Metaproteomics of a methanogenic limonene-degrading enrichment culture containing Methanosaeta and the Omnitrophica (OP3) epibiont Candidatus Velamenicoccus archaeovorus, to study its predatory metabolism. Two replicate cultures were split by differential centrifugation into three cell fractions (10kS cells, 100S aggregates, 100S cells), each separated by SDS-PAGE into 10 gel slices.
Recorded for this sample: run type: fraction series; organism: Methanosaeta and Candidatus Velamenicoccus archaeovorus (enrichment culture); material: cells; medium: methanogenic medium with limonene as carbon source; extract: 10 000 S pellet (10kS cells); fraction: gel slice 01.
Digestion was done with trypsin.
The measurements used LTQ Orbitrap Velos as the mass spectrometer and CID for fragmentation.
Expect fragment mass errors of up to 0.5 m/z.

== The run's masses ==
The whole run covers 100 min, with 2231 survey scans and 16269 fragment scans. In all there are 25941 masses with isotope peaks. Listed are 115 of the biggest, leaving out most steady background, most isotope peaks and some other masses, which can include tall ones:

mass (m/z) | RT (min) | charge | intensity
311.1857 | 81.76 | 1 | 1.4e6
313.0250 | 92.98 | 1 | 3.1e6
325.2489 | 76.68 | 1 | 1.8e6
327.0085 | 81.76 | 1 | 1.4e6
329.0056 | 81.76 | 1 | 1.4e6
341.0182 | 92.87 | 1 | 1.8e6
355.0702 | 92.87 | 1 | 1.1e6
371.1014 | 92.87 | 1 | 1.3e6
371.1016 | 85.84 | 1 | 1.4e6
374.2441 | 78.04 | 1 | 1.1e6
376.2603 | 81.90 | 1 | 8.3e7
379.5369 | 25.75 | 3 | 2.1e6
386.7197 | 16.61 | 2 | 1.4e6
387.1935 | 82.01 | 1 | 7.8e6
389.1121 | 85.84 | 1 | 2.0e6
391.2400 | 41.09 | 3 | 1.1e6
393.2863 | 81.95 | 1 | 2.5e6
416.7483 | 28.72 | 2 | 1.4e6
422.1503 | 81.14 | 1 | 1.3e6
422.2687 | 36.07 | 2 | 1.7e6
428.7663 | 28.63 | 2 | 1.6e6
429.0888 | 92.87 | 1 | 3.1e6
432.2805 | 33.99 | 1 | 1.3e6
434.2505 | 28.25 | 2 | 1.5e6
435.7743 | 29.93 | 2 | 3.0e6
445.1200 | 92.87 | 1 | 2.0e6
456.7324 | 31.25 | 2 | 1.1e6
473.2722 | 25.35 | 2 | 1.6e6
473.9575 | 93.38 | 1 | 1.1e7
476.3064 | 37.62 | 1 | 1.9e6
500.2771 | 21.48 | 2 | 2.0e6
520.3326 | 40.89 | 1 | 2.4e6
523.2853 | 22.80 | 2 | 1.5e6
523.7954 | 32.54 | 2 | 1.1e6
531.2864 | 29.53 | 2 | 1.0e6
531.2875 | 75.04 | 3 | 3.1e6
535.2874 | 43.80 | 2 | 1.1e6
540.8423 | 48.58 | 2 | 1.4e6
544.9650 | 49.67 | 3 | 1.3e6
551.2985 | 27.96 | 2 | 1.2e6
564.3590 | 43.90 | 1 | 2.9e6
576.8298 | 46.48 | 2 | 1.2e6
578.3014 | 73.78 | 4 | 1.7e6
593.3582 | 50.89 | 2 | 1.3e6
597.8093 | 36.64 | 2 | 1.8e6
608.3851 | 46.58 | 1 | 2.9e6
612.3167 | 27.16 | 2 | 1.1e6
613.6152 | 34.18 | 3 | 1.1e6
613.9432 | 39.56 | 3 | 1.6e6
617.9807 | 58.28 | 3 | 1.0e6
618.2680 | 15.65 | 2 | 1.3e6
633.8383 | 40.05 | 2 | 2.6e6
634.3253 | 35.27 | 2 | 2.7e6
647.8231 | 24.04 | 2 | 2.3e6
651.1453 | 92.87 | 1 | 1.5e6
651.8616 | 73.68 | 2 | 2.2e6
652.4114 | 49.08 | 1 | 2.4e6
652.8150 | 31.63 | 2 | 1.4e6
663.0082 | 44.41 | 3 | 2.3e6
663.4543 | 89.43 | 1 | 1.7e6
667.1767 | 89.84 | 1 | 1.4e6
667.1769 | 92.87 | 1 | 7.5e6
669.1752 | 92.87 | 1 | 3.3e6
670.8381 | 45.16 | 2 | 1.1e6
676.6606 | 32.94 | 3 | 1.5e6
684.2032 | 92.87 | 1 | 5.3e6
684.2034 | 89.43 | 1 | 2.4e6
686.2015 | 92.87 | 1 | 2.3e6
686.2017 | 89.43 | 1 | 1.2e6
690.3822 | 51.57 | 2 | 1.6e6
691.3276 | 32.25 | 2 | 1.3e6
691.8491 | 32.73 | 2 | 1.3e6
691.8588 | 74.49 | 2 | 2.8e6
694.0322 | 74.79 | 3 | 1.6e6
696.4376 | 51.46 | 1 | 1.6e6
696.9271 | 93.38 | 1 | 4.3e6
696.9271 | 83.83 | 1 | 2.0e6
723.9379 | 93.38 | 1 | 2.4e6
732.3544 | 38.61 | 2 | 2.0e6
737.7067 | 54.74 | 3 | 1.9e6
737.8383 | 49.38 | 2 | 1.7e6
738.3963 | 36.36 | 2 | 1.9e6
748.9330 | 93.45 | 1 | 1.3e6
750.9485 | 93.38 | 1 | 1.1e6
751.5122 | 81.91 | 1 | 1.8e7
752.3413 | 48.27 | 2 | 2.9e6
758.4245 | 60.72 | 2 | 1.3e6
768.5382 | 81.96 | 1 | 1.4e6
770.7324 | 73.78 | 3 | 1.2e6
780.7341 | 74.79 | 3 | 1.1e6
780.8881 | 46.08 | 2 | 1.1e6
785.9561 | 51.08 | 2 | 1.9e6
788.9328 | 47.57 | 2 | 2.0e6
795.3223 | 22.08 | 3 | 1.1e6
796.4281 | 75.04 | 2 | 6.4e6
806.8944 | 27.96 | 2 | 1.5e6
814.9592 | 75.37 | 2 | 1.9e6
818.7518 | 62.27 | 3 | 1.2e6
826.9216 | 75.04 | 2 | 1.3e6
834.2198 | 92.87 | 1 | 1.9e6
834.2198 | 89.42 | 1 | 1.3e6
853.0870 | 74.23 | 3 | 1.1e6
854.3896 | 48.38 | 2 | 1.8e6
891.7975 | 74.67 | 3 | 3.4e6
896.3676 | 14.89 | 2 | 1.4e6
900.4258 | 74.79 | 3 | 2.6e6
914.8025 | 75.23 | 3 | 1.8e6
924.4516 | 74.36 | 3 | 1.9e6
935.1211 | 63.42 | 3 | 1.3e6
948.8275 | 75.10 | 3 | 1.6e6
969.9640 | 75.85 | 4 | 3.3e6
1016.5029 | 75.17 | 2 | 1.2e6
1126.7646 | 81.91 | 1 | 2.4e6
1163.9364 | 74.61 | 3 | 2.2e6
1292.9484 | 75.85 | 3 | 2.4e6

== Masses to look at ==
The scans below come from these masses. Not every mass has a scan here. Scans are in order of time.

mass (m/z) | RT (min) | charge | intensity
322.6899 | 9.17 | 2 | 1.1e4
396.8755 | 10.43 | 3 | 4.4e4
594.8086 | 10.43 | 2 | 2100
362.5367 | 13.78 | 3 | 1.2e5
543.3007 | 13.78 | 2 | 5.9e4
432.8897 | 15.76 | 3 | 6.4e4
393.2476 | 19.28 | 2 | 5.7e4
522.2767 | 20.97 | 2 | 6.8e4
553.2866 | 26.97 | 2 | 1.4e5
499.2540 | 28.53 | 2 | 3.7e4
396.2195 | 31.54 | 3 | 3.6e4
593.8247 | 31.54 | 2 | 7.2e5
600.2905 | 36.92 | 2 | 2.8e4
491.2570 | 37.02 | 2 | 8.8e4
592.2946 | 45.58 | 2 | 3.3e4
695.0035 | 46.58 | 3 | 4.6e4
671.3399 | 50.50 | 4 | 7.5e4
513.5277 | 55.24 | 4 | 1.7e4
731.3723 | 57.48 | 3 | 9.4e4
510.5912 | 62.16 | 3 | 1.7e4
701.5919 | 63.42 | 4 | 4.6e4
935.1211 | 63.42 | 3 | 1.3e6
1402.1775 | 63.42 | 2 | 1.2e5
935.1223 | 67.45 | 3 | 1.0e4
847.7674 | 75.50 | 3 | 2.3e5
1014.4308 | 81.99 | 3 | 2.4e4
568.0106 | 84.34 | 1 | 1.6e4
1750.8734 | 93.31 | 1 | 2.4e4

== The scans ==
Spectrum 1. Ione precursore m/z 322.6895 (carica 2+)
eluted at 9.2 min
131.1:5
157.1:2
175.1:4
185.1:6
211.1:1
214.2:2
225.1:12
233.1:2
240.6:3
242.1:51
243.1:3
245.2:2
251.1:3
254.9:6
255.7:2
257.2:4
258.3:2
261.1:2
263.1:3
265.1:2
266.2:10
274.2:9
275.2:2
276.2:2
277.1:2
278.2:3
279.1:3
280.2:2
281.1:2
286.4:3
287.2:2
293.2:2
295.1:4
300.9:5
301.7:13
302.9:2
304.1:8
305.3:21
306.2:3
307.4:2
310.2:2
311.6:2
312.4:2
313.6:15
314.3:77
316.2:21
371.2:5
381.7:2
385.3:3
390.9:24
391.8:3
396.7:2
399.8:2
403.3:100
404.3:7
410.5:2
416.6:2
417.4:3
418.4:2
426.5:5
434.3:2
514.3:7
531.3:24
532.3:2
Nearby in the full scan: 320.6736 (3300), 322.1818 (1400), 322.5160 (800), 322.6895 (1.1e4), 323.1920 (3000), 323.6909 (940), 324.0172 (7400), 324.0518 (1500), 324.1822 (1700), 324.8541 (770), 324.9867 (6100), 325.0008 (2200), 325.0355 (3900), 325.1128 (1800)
Peak assignments: none made
First choice: no reliable match

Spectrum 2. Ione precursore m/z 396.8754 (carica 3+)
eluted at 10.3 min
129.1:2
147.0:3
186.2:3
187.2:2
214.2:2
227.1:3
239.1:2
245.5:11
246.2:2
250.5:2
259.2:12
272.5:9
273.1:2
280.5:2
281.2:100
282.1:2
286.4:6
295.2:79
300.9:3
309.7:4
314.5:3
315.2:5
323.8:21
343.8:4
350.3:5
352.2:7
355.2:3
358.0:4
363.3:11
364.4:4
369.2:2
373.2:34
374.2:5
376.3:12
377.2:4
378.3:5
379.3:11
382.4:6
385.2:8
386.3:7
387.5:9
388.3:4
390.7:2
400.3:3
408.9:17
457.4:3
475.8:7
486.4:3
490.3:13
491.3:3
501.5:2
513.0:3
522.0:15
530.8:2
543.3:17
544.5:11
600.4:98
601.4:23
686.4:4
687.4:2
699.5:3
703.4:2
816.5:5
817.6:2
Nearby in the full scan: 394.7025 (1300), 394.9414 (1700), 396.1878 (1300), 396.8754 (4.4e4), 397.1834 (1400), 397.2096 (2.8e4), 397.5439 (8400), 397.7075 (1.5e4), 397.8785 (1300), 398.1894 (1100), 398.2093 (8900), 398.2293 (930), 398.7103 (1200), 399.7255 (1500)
Peak assignments: 373.2: y3, 486.4: y4, 543.3: y5, 272.5: y5(2+), 600.4: y6, 300.9: y6(2+), 699.5: y7, 350.3: y7(2+), 475.8: y9(2+), 363.3: y10(3+), 239.1: b2, 376.3: b3, 490.3: b4, 295.2: b5(2+), 323.8: b6(2+), 703.4: b7, 352.2: b7(2+), 816.5: b8, 408.9: b8(2+), 457.4: b9(2+), 522.0: b10(2+), 259.2: y2-17, 355.2: y3-18, 374.2: y3+i, 377.2: b3+i, 491.3: b4+i, 601.4: y6+i, 817.6: b8+i
First choice: THHNVGGLPEK
Chance of being right: 99%
Also possible: none found

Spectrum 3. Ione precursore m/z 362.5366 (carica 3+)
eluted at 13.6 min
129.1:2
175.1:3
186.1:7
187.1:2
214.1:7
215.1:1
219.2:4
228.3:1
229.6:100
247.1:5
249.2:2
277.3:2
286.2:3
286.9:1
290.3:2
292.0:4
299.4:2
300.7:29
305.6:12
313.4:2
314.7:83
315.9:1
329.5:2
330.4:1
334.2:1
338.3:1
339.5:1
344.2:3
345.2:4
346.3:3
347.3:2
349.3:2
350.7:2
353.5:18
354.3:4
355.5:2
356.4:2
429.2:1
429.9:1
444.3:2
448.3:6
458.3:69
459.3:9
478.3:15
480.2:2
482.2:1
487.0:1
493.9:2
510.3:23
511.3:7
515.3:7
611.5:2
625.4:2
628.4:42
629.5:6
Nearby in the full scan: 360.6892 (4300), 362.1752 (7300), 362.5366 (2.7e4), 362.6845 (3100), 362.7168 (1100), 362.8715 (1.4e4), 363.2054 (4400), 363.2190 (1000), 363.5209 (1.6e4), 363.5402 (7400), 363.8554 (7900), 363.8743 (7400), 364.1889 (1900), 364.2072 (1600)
Peak assignments: 175.1: y1, 458.3: y4, 229.6: y4(2+), 286.2: y5(2+), 515.3: b5, 628.4: b6, 314.7: b6(2+), 344.2: y3-17, 625.4: y6-17, 305.6: b6-18(2+), 459.3: y4+i, 629.5: b6+i
First choice: VKESALPADR
Chance of being right: 98%
Also possible: none found

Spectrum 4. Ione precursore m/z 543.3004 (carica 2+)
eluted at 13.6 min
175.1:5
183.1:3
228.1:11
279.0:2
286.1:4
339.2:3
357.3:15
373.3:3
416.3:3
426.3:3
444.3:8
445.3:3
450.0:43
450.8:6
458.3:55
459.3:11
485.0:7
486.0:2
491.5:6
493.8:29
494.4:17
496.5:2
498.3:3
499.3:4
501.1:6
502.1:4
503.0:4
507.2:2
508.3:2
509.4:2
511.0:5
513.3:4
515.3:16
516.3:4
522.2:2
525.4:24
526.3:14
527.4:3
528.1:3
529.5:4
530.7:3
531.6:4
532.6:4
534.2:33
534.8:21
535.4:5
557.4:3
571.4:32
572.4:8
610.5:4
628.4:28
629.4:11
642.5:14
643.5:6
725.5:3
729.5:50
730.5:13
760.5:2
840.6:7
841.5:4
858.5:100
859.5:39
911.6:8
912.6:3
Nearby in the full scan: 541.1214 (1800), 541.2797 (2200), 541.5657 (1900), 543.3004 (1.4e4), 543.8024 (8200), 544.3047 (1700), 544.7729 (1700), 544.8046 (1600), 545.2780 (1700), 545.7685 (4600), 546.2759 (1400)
The same neutral mass as scan 3, at another charge and at about the same time. The peaks in common include that scan's b5, b6 and y4.
Peak assignments: 458.3: y4, 571.4: y5, 642.5: y6, 729.5: y7, 858.5: y8, 493.8: y9(2+), 228.1: b2, 357.3: b3, 444.3: b4, 515.3: b5, 628.4: b6, 725.5: b7, 911.6: b9, 840.6: y8-18, 339.2: b3-18, 426.3: b4-18, 498.3: b5-17, 610.5: b6-18, 416.3: a4, 534.2: precursor-18(2+), 445.3: b4+i, 459.3: y4+i, 516.3: b5+i, 572.4: y5+i, 629.4: b6+i, 643.5: y6+i, 730.5: y7+i, 859.5: y8+i, 912.6: b9+i
First choice: VKESALPADR
Chance of being right: 99%
Also possible: none found

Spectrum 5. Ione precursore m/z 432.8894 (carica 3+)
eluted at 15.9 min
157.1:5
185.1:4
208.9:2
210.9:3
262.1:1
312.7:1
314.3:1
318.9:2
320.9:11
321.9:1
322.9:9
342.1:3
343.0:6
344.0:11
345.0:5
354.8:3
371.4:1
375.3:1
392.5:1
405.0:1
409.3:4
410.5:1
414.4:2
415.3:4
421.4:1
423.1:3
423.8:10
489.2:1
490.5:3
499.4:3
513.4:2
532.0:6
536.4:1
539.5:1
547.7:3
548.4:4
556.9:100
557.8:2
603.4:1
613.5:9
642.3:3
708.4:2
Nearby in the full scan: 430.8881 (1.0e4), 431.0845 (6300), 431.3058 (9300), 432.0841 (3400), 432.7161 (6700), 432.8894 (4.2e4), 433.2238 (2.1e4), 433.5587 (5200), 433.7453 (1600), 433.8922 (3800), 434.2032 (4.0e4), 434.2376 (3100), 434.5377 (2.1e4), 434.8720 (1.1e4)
Peak assignments: 513.4: y5, 642.3: y6, 499.4: y9(2+), 556.9: y10(2+), 613.5: y11(2+), 185.1: b2, 157.1: a2
First choice: ALDQQVEGTHAK
Chance of being right: 99%
Also possible: none found

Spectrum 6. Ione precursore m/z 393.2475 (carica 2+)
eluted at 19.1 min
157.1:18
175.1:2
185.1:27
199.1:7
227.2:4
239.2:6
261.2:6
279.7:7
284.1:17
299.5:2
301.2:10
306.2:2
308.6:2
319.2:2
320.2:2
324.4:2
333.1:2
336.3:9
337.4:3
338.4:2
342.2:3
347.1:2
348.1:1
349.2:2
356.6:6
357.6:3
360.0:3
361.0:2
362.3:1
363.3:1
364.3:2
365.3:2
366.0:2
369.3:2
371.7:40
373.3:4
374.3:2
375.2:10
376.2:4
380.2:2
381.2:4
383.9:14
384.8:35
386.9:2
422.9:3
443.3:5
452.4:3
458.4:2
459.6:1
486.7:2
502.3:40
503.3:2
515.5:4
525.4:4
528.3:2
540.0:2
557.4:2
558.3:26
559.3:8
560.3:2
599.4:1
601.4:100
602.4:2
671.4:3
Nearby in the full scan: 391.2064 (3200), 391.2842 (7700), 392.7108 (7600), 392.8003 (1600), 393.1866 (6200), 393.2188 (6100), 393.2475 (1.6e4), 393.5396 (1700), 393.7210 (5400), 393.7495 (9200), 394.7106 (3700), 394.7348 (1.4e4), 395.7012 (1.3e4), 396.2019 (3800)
Peak assignments: 261.2: y3, 502.3: y5, 601.4: y6, 301.2: y6(2+), 185.1: b2, 284.1: b3, 525.4: b5, 157.1: a2, 369.3: a4, 503.3: y5+i, 602.4: y6+i
First choice: ALVIQGGK
Chance of being right: 90%
Also possible: none found

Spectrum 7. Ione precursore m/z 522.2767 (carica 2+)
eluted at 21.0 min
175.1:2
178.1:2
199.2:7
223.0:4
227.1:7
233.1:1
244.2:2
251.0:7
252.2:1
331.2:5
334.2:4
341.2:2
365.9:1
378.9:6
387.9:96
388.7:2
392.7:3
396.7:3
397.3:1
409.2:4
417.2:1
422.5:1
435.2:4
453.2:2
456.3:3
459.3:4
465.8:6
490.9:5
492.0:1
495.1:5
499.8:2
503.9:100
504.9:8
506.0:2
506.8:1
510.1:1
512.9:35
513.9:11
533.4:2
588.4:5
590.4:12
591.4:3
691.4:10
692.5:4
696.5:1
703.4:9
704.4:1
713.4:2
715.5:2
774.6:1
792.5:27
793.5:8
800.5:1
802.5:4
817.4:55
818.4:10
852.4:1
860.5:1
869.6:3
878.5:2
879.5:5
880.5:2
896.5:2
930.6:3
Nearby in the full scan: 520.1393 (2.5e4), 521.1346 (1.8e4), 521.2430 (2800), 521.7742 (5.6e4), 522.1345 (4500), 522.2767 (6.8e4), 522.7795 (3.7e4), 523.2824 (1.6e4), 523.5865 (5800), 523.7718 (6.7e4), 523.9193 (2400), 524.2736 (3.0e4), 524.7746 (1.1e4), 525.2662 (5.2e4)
Peak assignments: 331.2: y3, 459.3: y4, 588.4: y5, 703.4: y6, 817.4: y7, 409.2: y7(2+), 930.6: y8, 465.8: y8(2+), 227.1: b2, 456.3: b4, 713.4: b6, 869.6: b8, 199.2: a2, 512.9: precursor-18(2+), 704.4: y6+i, 818.4: y7+i
First choice: ILNDEQGVR
Chance of being right: 99%
Also possible: none found

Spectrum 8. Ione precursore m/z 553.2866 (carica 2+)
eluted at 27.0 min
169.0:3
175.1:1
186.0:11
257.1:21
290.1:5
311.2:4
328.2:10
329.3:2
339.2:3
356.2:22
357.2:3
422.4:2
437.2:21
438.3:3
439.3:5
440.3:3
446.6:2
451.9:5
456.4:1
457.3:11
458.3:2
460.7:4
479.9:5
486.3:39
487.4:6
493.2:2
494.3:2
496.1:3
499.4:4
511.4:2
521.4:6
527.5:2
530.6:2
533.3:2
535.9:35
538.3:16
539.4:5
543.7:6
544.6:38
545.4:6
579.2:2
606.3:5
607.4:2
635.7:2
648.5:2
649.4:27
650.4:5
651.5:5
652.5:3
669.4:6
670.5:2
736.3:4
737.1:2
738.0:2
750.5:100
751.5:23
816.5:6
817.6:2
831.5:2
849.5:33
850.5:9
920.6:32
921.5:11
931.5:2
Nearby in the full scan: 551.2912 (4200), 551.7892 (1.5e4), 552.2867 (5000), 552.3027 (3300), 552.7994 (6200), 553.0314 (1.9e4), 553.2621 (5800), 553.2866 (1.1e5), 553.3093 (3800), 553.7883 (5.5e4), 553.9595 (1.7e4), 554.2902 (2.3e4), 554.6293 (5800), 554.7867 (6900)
Peak assignments: 290.1: y2, 437.2: y3, 649.4: y5, 750.5: y6, 849.5: y7, 920.6: y8, 186.0: b2, 257.1: b3, 356.2: b4, 457.3: b5, 669.4: b7, 816.5: b8, 931.5: b9, 339.2: b4-17, 439.3: b5-18, 538.3: b6-18, 651.5: b7-18, 328.2: a4, 544.6: precursor-18(2+), 357.2: b4+i, 438.3: y3+i, 458.3: b5+i, 650.4: y5+i, 670.5: b7+i, 751.5: y6+i, 817.6: b8+i, 850.5: y7+i, 921.5: y8+i
First choice: GQAVTVLM(ox)DR
Chance of being right: 99%
Also possible: none found

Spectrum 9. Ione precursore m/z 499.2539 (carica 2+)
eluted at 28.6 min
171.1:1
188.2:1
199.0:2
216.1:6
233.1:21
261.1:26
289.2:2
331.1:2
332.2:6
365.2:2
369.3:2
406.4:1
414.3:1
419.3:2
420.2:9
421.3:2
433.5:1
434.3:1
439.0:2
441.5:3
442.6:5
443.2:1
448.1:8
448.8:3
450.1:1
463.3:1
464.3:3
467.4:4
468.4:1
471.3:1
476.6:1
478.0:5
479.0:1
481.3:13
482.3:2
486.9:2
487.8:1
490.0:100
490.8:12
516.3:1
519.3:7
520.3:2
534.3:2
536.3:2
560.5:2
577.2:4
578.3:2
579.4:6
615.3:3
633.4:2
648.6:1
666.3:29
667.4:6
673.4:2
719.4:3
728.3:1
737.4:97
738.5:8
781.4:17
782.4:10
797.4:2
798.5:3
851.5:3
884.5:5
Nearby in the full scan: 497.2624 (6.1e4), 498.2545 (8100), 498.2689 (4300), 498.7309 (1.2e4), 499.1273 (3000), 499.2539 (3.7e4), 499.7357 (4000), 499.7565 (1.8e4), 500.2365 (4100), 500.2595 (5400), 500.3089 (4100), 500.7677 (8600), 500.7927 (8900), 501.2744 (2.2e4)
Peak assignments: 365.2: y3, 464.3: y4, 579.4: y5, 666.3: y6, 737.4: y7, 884.5: y8, 261.1: b2, 332.2: b3, 534.3: b5, 851.5: b8, 719.4: y7-18, 615.3: b6-18, 490.0: precursor-18(2+), 667.4: y6+i, 738.5: y7+i
First choice: LFASDVAM(ox)K
Chance of being right: 99%
Also possible: none found

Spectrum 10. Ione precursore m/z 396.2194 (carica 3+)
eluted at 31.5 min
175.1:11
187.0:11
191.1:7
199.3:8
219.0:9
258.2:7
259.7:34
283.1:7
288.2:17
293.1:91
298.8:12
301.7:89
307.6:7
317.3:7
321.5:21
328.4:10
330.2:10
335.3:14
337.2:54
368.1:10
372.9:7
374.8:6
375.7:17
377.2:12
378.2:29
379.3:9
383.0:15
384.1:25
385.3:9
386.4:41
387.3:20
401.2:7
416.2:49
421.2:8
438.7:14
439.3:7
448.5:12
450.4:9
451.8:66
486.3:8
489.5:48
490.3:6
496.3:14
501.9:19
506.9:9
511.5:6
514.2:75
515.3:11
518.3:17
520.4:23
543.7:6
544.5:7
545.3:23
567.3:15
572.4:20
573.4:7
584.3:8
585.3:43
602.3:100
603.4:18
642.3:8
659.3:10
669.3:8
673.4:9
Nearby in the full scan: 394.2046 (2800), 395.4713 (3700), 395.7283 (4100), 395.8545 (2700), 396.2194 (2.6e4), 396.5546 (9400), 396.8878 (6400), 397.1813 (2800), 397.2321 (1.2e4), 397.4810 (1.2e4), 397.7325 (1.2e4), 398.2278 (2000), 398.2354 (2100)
Peak assignments: 175.1: y1, 288.2: y2, 416.2: y3, 545.3: y4, 602.3: y5, 301.7: y5(2+), 673.4: y6, 337.2: y6(2+), 501.9: y9(2+), 401.2: b4, 514.2: b5, 585.3: b6, 293.1: b6(2+), 642.3: b7, 386.4: b8(2+), 450.4: b9(2+), 506.9: b10(2+), 496.3: b5-18, 567.3: b6-18, 515.3: b5+i, 603.4: y5+i
First choice: LASEIAGEQIR
Chance of being right: 99%
Also possible: none found

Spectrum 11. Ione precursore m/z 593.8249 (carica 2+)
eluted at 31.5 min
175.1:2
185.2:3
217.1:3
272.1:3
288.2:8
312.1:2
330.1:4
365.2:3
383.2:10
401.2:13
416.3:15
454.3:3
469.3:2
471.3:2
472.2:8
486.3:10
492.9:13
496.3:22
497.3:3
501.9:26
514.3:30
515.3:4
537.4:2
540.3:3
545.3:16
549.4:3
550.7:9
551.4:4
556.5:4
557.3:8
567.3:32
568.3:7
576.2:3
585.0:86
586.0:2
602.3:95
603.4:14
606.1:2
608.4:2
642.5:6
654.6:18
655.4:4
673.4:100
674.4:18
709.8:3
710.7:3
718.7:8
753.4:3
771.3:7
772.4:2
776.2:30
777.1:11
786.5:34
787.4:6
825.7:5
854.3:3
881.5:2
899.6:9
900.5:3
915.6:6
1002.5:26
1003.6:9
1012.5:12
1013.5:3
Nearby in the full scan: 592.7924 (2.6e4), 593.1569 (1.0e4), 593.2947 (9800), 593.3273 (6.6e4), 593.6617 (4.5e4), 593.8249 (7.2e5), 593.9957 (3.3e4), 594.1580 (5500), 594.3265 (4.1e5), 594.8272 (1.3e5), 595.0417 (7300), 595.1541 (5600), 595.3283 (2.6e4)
Same neutral mass as scan 10, in a different charge state and at about the same time. Shared peaks include that scan's b7, y1, y2, y3, y4, y5, y6 and y9(2+).
Peak assignments: 175.1: y1, 288.2: y2, 416.3: y3, 545.3: y4, 602.3: y5, 673.4: y6, 786.5: y7, 915.6: y8, 1002.5: y9, 501.9: y9(2+), 537.4: y10(2+), 185.2: b2, 272.1: b3, 401.2: b4, 514.3: b5, 642.5: b7, 771.3: b8, 899.6: b9, 1012.5: b10, 492.9: y9-18(2+), 383.2: b4-18, 496.3: b5-18, 567.3: b6-18, 753.4: b8-18, 881.5: b9-18, 486.3: a5, 557.3: a6, 585.0: precursor-18(2+), 497.3: b5-18+i, 515.3: b5+i, 568.3: b6-18+i, 603.4: y5+i, 674.4: y6+i, 772.4: b8+i, 787.4: y7+i, 900.5: b9+i, 1003.6: y9+i, 1013.5: b10+i
First choice: LASEIAGEQIR
Chance of being right: 99%
Also possible: none found

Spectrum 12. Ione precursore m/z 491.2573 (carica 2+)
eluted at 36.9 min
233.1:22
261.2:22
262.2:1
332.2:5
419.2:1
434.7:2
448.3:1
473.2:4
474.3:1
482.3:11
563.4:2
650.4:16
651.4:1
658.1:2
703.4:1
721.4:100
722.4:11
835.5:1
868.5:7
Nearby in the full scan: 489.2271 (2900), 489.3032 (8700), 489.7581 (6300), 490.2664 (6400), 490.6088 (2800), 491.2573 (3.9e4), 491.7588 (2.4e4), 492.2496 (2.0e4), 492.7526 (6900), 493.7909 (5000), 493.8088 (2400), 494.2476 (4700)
Against scan 9, the neutral mass is about 15.99 Da lighter. Moved by the same mass: scan 9's b8 to 835.5, y5 to 563.4, y6 to 650.4, y7 to 721.4, y8 to 868.5.
Peak assignments: 563.4: y5, 650.4: y6, 721.4: y7, 868.5: y8, 434.7: y8(2+), 419.2: b4, 835.5: b8, 703.4: y7-18, 233.1: a2, 261.2: b2 or y2-17, 482.3: precursor-18(2+), 651.4: y6+i, 722.4: y7+i
First choice: LFASDVAMK
Chance of being right: 99%
Also possible: none found

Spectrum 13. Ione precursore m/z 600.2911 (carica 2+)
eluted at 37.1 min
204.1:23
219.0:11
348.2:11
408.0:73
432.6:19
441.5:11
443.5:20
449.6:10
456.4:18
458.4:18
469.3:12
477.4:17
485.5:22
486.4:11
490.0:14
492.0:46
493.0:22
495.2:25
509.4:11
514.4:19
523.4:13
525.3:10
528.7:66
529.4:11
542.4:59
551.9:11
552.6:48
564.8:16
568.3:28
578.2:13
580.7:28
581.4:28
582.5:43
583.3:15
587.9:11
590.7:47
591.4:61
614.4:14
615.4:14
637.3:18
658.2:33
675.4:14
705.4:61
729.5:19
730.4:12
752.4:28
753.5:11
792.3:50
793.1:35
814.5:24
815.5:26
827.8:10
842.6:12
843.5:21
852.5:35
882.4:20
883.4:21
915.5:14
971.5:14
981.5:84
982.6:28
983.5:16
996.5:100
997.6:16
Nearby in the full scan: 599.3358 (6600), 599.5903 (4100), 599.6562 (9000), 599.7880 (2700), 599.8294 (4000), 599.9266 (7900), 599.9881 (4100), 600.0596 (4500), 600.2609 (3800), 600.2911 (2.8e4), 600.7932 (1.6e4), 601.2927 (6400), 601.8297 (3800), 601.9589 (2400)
Peak assignments: 204.1: y2, 485.5: y5, 542.4: y6, 705.4: y7, 852.5: y8, 981.5: y9, 564.8: y10(2+), 219.0: b2, 348.2: b3, 495.2: b4, 658.2: b5, 883.4: b8, 996.5: b9, 525.3: y6-17, 591.4: precursor-18(2+), 982.6: y9+i, 997.6: b9+i
First choice: AM(ox)EFYGPAIGK
Chance of being right: 99%
Also possible: none found

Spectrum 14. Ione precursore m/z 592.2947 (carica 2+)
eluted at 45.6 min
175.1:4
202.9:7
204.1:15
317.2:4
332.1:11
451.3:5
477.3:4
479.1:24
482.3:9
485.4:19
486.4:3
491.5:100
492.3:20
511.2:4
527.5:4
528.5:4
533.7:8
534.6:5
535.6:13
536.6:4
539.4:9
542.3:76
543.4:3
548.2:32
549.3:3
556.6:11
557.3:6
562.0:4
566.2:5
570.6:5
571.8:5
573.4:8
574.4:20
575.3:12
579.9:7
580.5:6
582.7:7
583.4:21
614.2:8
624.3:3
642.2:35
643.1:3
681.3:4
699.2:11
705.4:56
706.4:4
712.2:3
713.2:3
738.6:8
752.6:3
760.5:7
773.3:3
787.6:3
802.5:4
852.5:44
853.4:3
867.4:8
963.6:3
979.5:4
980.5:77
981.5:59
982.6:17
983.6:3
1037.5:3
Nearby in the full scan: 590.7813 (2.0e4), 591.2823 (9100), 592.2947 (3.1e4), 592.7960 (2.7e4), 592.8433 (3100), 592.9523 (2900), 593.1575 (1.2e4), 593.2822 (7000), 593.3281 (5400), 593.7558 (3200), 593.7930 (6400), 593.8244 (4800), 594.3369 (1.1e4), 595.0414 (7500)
Against scan 13, the neutral mass is about 15.99 Da lighter. Shared peaks include scan 13's y2, y5, y6, y7, y8 and y9. Shifted by that mass: scan 13's b3 to 332.1, b4 to 479.1, b5 to 642.2, b8 to 867.4, b9 to 980.5.
Peak assignments: 204.1: y2, 317.2: y3, 485.4: y5, 542.3: y6, 705.4: y7, 852.5: y8, 981.5: y9, 491.5: y9(2+), 332.1: b3, 479.1: b4, 642.2: b5, 699.2: b6, 867.4: b8, 980.5: b9, 1037.5: b10, 482.3: y9-18(2+), 624.3: b5-18, 681.3: b6-18, 175.1: a2, 451.3: a4, 583.4: precursor-18(2+), 486.4: y5+i, 543.4: y6+i, 643.1: b5+i, 706.4: y7+i, 853.4: y8+i, 982.6: y9+i
First choice: AMEFYGPAIGK
Chance of being right: 99%
Also possible: none found

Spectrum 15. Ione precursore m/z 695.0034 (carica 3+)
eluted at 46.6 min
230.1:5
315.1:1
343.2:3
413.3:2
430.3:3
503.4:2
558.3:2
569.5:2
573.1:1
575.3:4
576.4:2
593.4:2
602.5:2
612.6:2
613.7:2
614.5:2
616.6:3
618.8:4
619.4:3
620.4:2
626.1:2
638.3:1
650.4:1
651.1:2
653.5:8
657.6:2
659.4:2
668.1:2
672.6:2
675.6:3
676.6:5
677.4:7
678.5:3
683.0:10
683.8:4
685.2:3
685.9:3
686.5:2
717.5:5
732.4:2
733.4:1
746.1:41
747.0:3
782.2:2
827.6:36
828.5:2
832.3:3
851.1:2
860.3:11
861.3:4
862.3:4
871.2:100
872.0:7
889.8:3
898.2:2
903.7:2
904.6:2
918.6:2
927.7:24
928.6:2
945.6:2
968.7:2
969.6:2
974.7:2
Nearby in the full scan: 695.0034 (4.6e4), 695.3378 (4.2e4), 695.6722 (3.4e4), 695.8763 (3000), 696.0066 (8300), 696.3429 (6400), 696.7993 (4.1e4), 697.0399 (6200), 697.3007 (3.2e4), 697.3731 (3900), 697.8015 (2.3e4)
Peak assignments: 616.6: y6, 860.3: y8, 653.5: y13(2+), 717.5: y14(2+), 746.1: y15(2+), 827.6: y16(2+), 871.2: y17(2+), 927.7: y18(2+), 230.1: b2, 343.2: b3, 430.3: b4, 413.3: b4-17, 861.3: y8+i
First choice: DNISYGKPGAGYDEIVDAAK
Chance of being right: 99%
Also possible: none found

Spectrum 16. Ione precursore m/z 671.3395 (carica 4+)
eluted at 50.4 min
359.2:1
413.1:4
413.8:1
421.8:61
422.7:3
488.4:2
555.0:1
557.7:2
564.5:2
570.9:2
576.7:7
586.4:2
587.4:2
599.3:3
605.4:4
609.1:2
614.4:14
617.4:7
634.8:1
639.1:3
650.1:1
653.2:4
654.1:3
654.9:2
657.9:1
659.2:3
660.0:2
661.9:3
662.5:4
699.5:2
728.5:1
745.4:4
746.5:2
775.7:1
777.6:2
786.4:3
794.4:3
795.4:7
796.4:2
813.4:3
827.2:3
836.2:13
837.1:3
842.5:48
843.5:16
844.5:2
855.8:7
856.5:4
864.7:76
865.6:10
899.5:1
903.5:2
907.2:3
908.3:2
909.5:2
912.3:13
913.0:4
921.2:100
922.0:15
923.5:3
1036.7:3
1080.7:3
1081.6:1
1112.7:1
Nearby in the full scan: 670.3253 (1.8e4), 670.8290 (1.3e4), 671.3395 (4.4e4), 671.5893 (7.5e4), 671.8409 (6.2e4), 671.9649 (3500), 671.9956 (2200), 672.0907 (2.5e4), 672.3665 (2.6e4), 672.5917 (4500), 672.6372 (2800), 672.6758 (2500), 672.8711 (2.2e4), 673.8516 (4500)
Peak assignments: 617.4: y5, 745.4: y6, 842.5: y7, 421.8: y7(2+), 795.4: b7, 786.4: b14(2+), 836.2: b15(2+), 864.7: b16(2+), 921.2: b17(2+), 614.4: b17(3+), 599.3: y5-18, 912.3: b17-18(2+), 746.5: y6+i, 796.4: b7+i, 843.5: y7+i
First choice: QVHDSVEFSIKDEGVGIPQEEIAR
Chance of being right: 99%
Also possible: none found

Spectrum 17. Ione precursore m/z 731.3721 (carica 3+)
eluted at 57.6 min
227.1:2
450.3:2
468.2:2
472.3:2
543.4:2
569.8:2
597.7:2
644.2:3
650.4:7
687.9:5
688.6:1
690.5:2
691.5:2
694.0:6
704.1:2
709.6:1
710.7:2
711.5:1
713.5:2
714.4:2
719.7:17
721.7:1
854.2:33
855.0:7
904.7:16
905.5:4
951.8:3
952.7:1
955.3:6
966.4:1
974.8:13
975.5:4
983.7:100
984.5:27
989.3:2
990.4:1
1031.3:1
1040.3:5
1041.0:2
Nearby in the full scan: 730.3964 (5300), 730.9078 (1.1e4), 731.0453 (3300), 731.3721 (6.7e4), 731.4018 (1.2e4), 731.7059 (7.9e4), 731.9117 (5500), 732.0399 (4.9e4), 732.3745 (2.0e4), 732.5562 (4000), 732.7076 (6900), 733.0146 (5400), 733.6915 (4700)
Peak assignments: 854.2: y14(2+), 904.7: y15(2+), 955.3: y16(2+), 983.7: y17(2+), 1040.3: y18(2+), 694.0: y18(3+), 974.8: y17-18(2+)
First choice: ILGTTPENIAM(ox)AEDRELFR
Chance of being right: 90%
Also possible: none found

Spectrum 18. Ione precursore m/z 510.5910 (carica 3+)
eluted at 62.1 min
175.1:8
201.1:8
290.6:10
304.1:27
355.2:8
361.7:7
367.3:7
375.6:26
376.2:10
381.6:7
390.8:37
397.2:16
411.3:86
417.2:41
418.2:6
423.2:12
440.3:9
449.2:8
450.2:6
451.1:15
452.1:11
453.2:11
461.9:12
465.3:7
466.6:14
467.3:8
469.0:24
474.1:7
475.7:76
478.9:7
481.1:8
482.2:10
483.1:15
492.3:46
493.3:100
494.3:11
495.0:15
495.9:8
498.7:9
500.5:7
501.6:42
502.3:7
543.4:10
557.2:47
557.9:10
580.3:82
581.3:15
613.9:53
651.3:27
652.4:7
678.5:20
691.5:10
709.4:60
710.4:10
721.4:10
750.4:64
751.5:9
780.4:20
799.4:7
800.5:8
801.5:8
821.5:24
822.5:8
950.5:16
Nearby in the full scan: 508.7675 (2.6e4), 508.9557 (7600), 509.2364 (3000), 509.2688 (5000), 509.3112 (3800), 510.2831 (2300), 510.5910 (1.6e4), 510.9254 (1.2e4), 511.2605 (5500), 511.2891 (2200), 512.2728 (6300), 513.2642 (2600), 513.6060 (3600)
Peak assignments: 175.1: y1, 304.1: y2, 417.2: y3, 580.3: y4, 709.4: y5, 355.2: y5(2+), 780.4: y6, 390.8: y6(2+), 440.3: y7(2+), 423.2: b4, 651.3: b6, 750.4: b7, 375.6: b7(2+), 821.5: b8, 411.3: b8(2+), 950.5: b9, 475.7: b9(2+), 557.2: b10(2+), 613.9: b11(2+), 678.5: b12(2+), 418.2: y3+i, 581.3: y4+i, 652.4: b6+i, 710.4: y5+i, 751.5: b7+i, 822.5: b8+i
First choice: DHAVLDVAEYLER
Chance of being right: 99%
Also possible: none found

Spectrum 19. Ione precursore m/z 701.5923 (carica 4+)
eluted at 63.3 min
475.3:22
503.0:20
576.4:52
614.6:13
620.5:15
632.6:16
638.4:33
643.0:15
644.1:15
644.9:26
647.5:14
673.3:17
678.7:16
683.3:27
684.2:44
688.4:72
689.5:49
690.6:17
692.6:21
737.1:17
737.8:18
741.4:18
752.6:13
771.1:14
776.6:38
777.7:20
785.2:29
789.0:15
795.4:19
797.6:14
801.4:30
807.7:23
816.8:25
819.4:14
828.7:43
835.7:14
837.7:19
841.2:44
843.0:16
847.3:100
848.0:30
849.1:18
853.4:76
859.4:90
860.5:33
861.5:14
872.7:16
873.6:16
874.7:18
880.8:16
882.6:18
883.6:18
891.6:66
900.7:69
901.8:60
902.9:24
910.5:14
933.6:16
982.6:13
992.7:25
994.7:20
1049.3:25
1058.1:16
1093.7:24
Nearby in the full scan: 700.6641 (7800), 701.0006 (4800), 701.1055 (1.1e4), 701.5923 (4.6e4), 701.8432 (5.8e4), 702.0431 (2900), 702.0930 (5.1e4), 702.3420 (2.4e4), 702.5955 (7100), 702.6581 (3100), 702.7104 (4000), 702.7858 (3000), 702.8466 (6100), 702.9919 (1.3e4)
Peak assignments: 475.3: y4, 576.4: y5, 776.6: y7, 891.6: y8, 992.7: y9, 1093.7: y10, 741.4: y14(2+), 785.2: y15(2+), 828.7: y16(2+), 900.7: y18(2+), 933.6: b10, 1058.1: b23(2+), 847.3: b19-18(2+), 647.5: b6 or y12(2+), 777.7: y7+i
First choice: DIGVDFATGGAGSSSSTTVTTDSITQSLK
Chance of being right: 99%
Also possible: none found

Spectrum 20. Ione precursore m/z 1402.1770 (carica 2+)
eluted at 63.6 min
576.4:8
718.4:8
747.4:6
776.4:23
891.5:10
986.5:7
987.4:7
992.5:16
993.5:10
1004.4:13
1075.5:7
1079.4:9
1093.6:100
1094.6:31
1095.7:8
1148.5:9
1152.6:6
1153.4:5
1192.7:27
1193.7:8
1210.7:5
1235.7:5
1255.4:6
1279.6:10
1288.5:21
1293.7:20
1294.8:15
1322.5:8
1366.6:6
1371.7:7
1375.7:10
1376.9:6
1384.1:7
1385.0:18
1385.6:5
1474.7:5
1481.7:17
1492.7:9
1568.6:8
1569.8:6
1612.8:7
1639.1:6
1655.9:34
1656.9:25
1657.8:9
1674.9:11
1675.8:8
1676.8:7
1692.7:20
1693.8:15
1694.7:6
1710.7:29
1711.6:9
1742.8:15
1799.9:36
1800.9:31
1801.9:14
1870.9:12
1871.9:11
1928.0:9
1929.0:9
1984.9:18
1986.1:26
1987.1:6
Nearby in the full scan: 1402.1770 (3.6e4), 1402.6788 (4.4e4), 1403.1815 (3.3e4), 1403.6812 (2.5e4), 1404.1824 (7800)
The same neutral mass as scan 19, at another charge and at about the same time. The peaks in common include that scan's y5, y7, y8, y9 and y10.
Peak assignments: 576.4: y5, 776.4: y7, 891.5: y8, 992.5: y9, 1093.6: y10, 1192.7: y11, 1293.7: y12, 1481.7: y14, 1568.6: y15, 1655.9: y16, 1742.8: y17, 1799.9: y18, 1870.9: y19, 1928.0: y20, 1984.9: y21, 1152.6: y24(2+), 718.4: b7, 1004.4: b11, 1148.5: b13, 1235.7: b14, 1322.5: b15, 1710.7: b19, 1075.5: y10-18, 986.5: b11-18, 1492.7: b17-18, 1692.7: b19-18, 993.5: y9+i, 1094.6: y10+i, 1193.7: y11+i, 1294.8: y12+i, 1569.8: y15+i, 1656.9: y16+i, 1693.8: b19-18+i, 1711.6: b19+i, 1800.9: y18+i, 1871.9: y19+i, 1929.0: y20+i, 1986.1: y21+i
First choice: DIGVDFATGGAGSSSSTTVTTDSITQSLK
Chance of being right: 99%
Also possible: none found

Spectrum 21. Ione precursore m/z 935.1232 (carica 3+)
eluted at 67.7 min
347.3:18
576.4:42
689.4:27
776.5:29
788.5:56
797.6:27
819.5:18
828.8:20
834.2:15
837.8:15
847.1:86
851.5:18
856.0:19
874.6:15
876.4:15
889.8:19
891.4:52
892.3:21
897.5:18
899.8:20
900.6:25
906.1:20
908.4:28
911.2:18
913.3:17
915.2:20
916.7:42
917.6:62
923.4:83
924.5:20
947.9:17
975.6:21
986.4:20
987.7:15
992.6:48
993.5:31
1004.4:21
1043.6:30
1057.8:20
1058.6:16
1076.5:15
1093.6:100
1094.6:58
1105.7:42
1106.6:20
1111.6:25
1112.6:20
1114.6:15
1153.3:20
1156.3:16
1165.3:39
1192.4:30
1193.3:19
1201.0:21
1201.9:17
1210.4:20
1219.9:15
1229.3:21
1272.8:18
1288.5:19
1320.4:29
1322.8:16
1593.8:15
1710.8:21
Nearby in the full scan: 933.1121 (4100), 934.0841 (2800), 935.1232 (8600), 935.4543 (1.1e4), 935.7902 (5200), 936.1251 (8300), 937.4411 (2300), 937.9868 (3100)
The same neutral mass as scan 19, at another charge, but 4 min later. Recurring here: that scan's b23(2+), y5, y7, y8, y9, y10, y16(2+) and y18(2+).
Peak assignments: 347.3: y3, 576.4: y5, 689.4: y6, 776.5: y7, 891.4: y8, 992.6: y9, 1093.6: y10, 828.8: y16(2+), 900.6: y18(2+), 1043.6: y22(2+), 1210.4: y25(2+), 1288.5: y27(2+), 876.4: b9, 1004.4: b11, 1710.8: b19, 856.0: b19(2+), 1057.8: b23(2+), 1114.6: b24(2+), 1165.3: b25(2+), 1229.3: b26(2+), 1272.8: b27(2+), 1076.5: y10-17, 1201.0: y25-18(2+), 986.4: b11-18, 797.6: b18-18(2+), 847.1: b19-18(2+), 897.5: b20-18(2+), 947.9: b21-18(2+), 1105.7: b24-18(2+), 819.5: b8 or y16-18(2+), 892.3: y8+i, 993.5: y9+i, 1094.6: y10+i
First choice: DIGVDFATGGAGSSSSTTVTTDSITQSLK
Chance of being right: 99%
Also possible: none found

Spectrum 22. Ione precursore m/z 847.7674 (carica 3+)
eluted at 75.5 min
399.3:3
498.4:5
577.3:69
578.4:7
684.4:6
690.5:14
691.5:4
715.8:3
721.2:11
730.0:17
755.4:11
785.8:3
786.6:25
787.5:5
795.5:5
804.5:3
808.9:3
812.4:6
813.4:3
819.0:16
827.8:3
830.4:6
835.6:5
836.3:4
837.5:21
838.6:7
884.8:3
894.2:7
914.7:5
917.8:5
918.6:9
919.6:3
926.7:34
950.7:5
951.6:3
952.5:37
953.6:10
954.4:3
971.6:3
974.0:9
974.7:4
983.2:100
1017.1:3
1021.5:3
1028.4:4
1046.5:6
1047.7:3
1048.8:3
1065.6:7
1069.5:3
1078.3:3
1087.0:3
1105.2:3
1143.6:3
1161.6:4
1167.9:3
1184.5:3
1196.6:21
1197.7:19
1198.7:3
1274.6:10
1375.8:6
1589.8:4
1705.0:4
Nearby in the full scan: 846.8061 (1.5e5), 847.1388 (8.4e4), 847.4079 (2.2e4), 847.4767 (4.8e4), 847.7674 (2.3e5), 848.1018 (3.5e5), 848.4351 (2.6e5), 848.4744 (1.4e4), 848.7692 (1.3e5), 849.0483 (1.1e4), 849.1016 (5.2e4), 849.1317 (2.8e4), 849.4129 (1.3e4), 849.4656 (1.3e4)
Peak assignments: 577.3: y5, 690.5: y6, 837.5: y7, 952.5: y8, 1065.6: y9, 812.4: y14(2+), 894.2: y15(2+), 1087.0: y19(2+), 498.4: b5, 684.4: b7, 755.4: b8, 918.6: b9, 1046.5: b10, 1161.6: b11, 1274.6: b12, 1375.8: b13, 1589.8: b15, 795.5: b15(2+), 1705.0: b16, 926.7: b17(2+), 983.2: b18(2+), 1105.2: b20(2+), 730.0: b14-18(2+), 786.6: b15-18(2+), 974.0: b18-18(2+), 578.4: y5+i, 691.5: y6+i, 838.6: y7+i, 919.6: b9+i, 953.6: y8+i
First choice: AALLEDAAYQDITTLDFIPFSAR
Chance of being right: 99%
Also possible: none found

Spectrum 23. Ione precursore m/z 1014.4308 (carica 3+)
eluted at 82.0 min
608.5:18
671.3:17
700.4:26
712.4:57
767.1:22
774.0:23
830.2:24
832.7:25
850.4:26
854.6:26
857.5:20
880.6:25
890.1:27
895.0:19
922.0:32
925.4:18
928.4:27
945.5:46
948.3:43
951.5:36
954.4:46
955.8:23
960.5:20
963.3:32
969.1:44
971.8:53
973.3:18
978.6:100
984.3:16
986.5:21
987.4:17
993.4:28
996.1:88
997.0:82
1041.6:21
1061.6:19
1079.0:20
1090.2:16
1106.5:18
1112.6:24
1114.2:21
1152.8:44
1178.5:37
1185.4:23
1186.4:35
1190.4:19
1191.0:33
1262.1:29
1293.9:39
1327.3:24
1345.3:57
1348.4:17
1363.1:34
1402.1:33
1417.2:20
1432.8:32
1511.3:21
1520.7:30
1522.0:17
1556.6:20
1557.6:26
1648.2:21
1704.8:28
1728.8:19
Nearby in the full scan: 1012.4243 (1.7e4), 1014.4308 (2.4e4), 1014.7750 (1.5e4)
Peak assignments: none made
First choice: no peptide assigned

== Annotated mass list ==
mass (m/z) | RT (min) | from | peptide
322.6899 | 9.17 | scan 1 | unassigned
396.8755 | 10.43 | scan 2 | THHNVGGLPEK
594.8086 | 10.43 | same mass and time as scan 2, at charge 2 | THHNVGGLPEK
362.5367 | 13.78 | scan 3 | VKESALPADR
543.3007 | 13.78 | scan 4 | VKESALPADR
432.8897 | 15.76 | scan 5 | ALDQQVEGTHAK
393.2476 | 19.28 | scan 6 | ALVIQGGK
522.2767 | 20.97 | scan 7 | ILNDEQGVR
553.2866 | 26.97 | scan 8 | GQAVTVLM(ox)DR
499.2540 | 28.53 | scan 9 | LFASDVAM(ox)K
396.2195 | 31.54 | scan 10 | LASEIAGEQIR
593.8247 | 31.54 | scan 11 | LASEIAGEQIR
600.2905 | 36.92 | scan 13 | AM(ox)EFYGPAIGK
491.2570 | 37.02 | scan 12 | LFASDVAMK
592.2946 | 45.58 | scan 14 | AMEFYGPAIGK
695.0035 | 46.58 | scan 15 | DNISYGKPGAGYDEIVDAAK
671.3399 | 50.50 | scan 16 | QVHDSVEFSIKDEGVGIPQEEIAR
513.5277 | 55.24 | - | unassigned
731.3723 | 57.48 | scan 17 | ILGTTPENIAM(ox)AEDRELFR
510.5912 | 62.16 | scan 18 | DHAVLDVAEYLER
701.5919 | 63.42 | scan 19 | DIGVDFATGGAGSSSSTTVTTDSITQSLK
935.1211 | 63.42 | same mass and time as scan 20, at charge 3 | DIGVDFATGGAGSSSSTTVTTDSITQSLK
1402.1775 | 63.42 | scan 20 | DIGVDFATGGAGSSSSTTVTTDSITQSLK
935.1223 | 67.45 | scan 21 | DIGVDFATGGAGSSSSTTVTTDSITQSLK
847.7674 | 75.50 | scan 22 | AALLEDAAYQDITTLDFIPFSAR
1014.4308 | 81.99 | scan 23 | unassigned
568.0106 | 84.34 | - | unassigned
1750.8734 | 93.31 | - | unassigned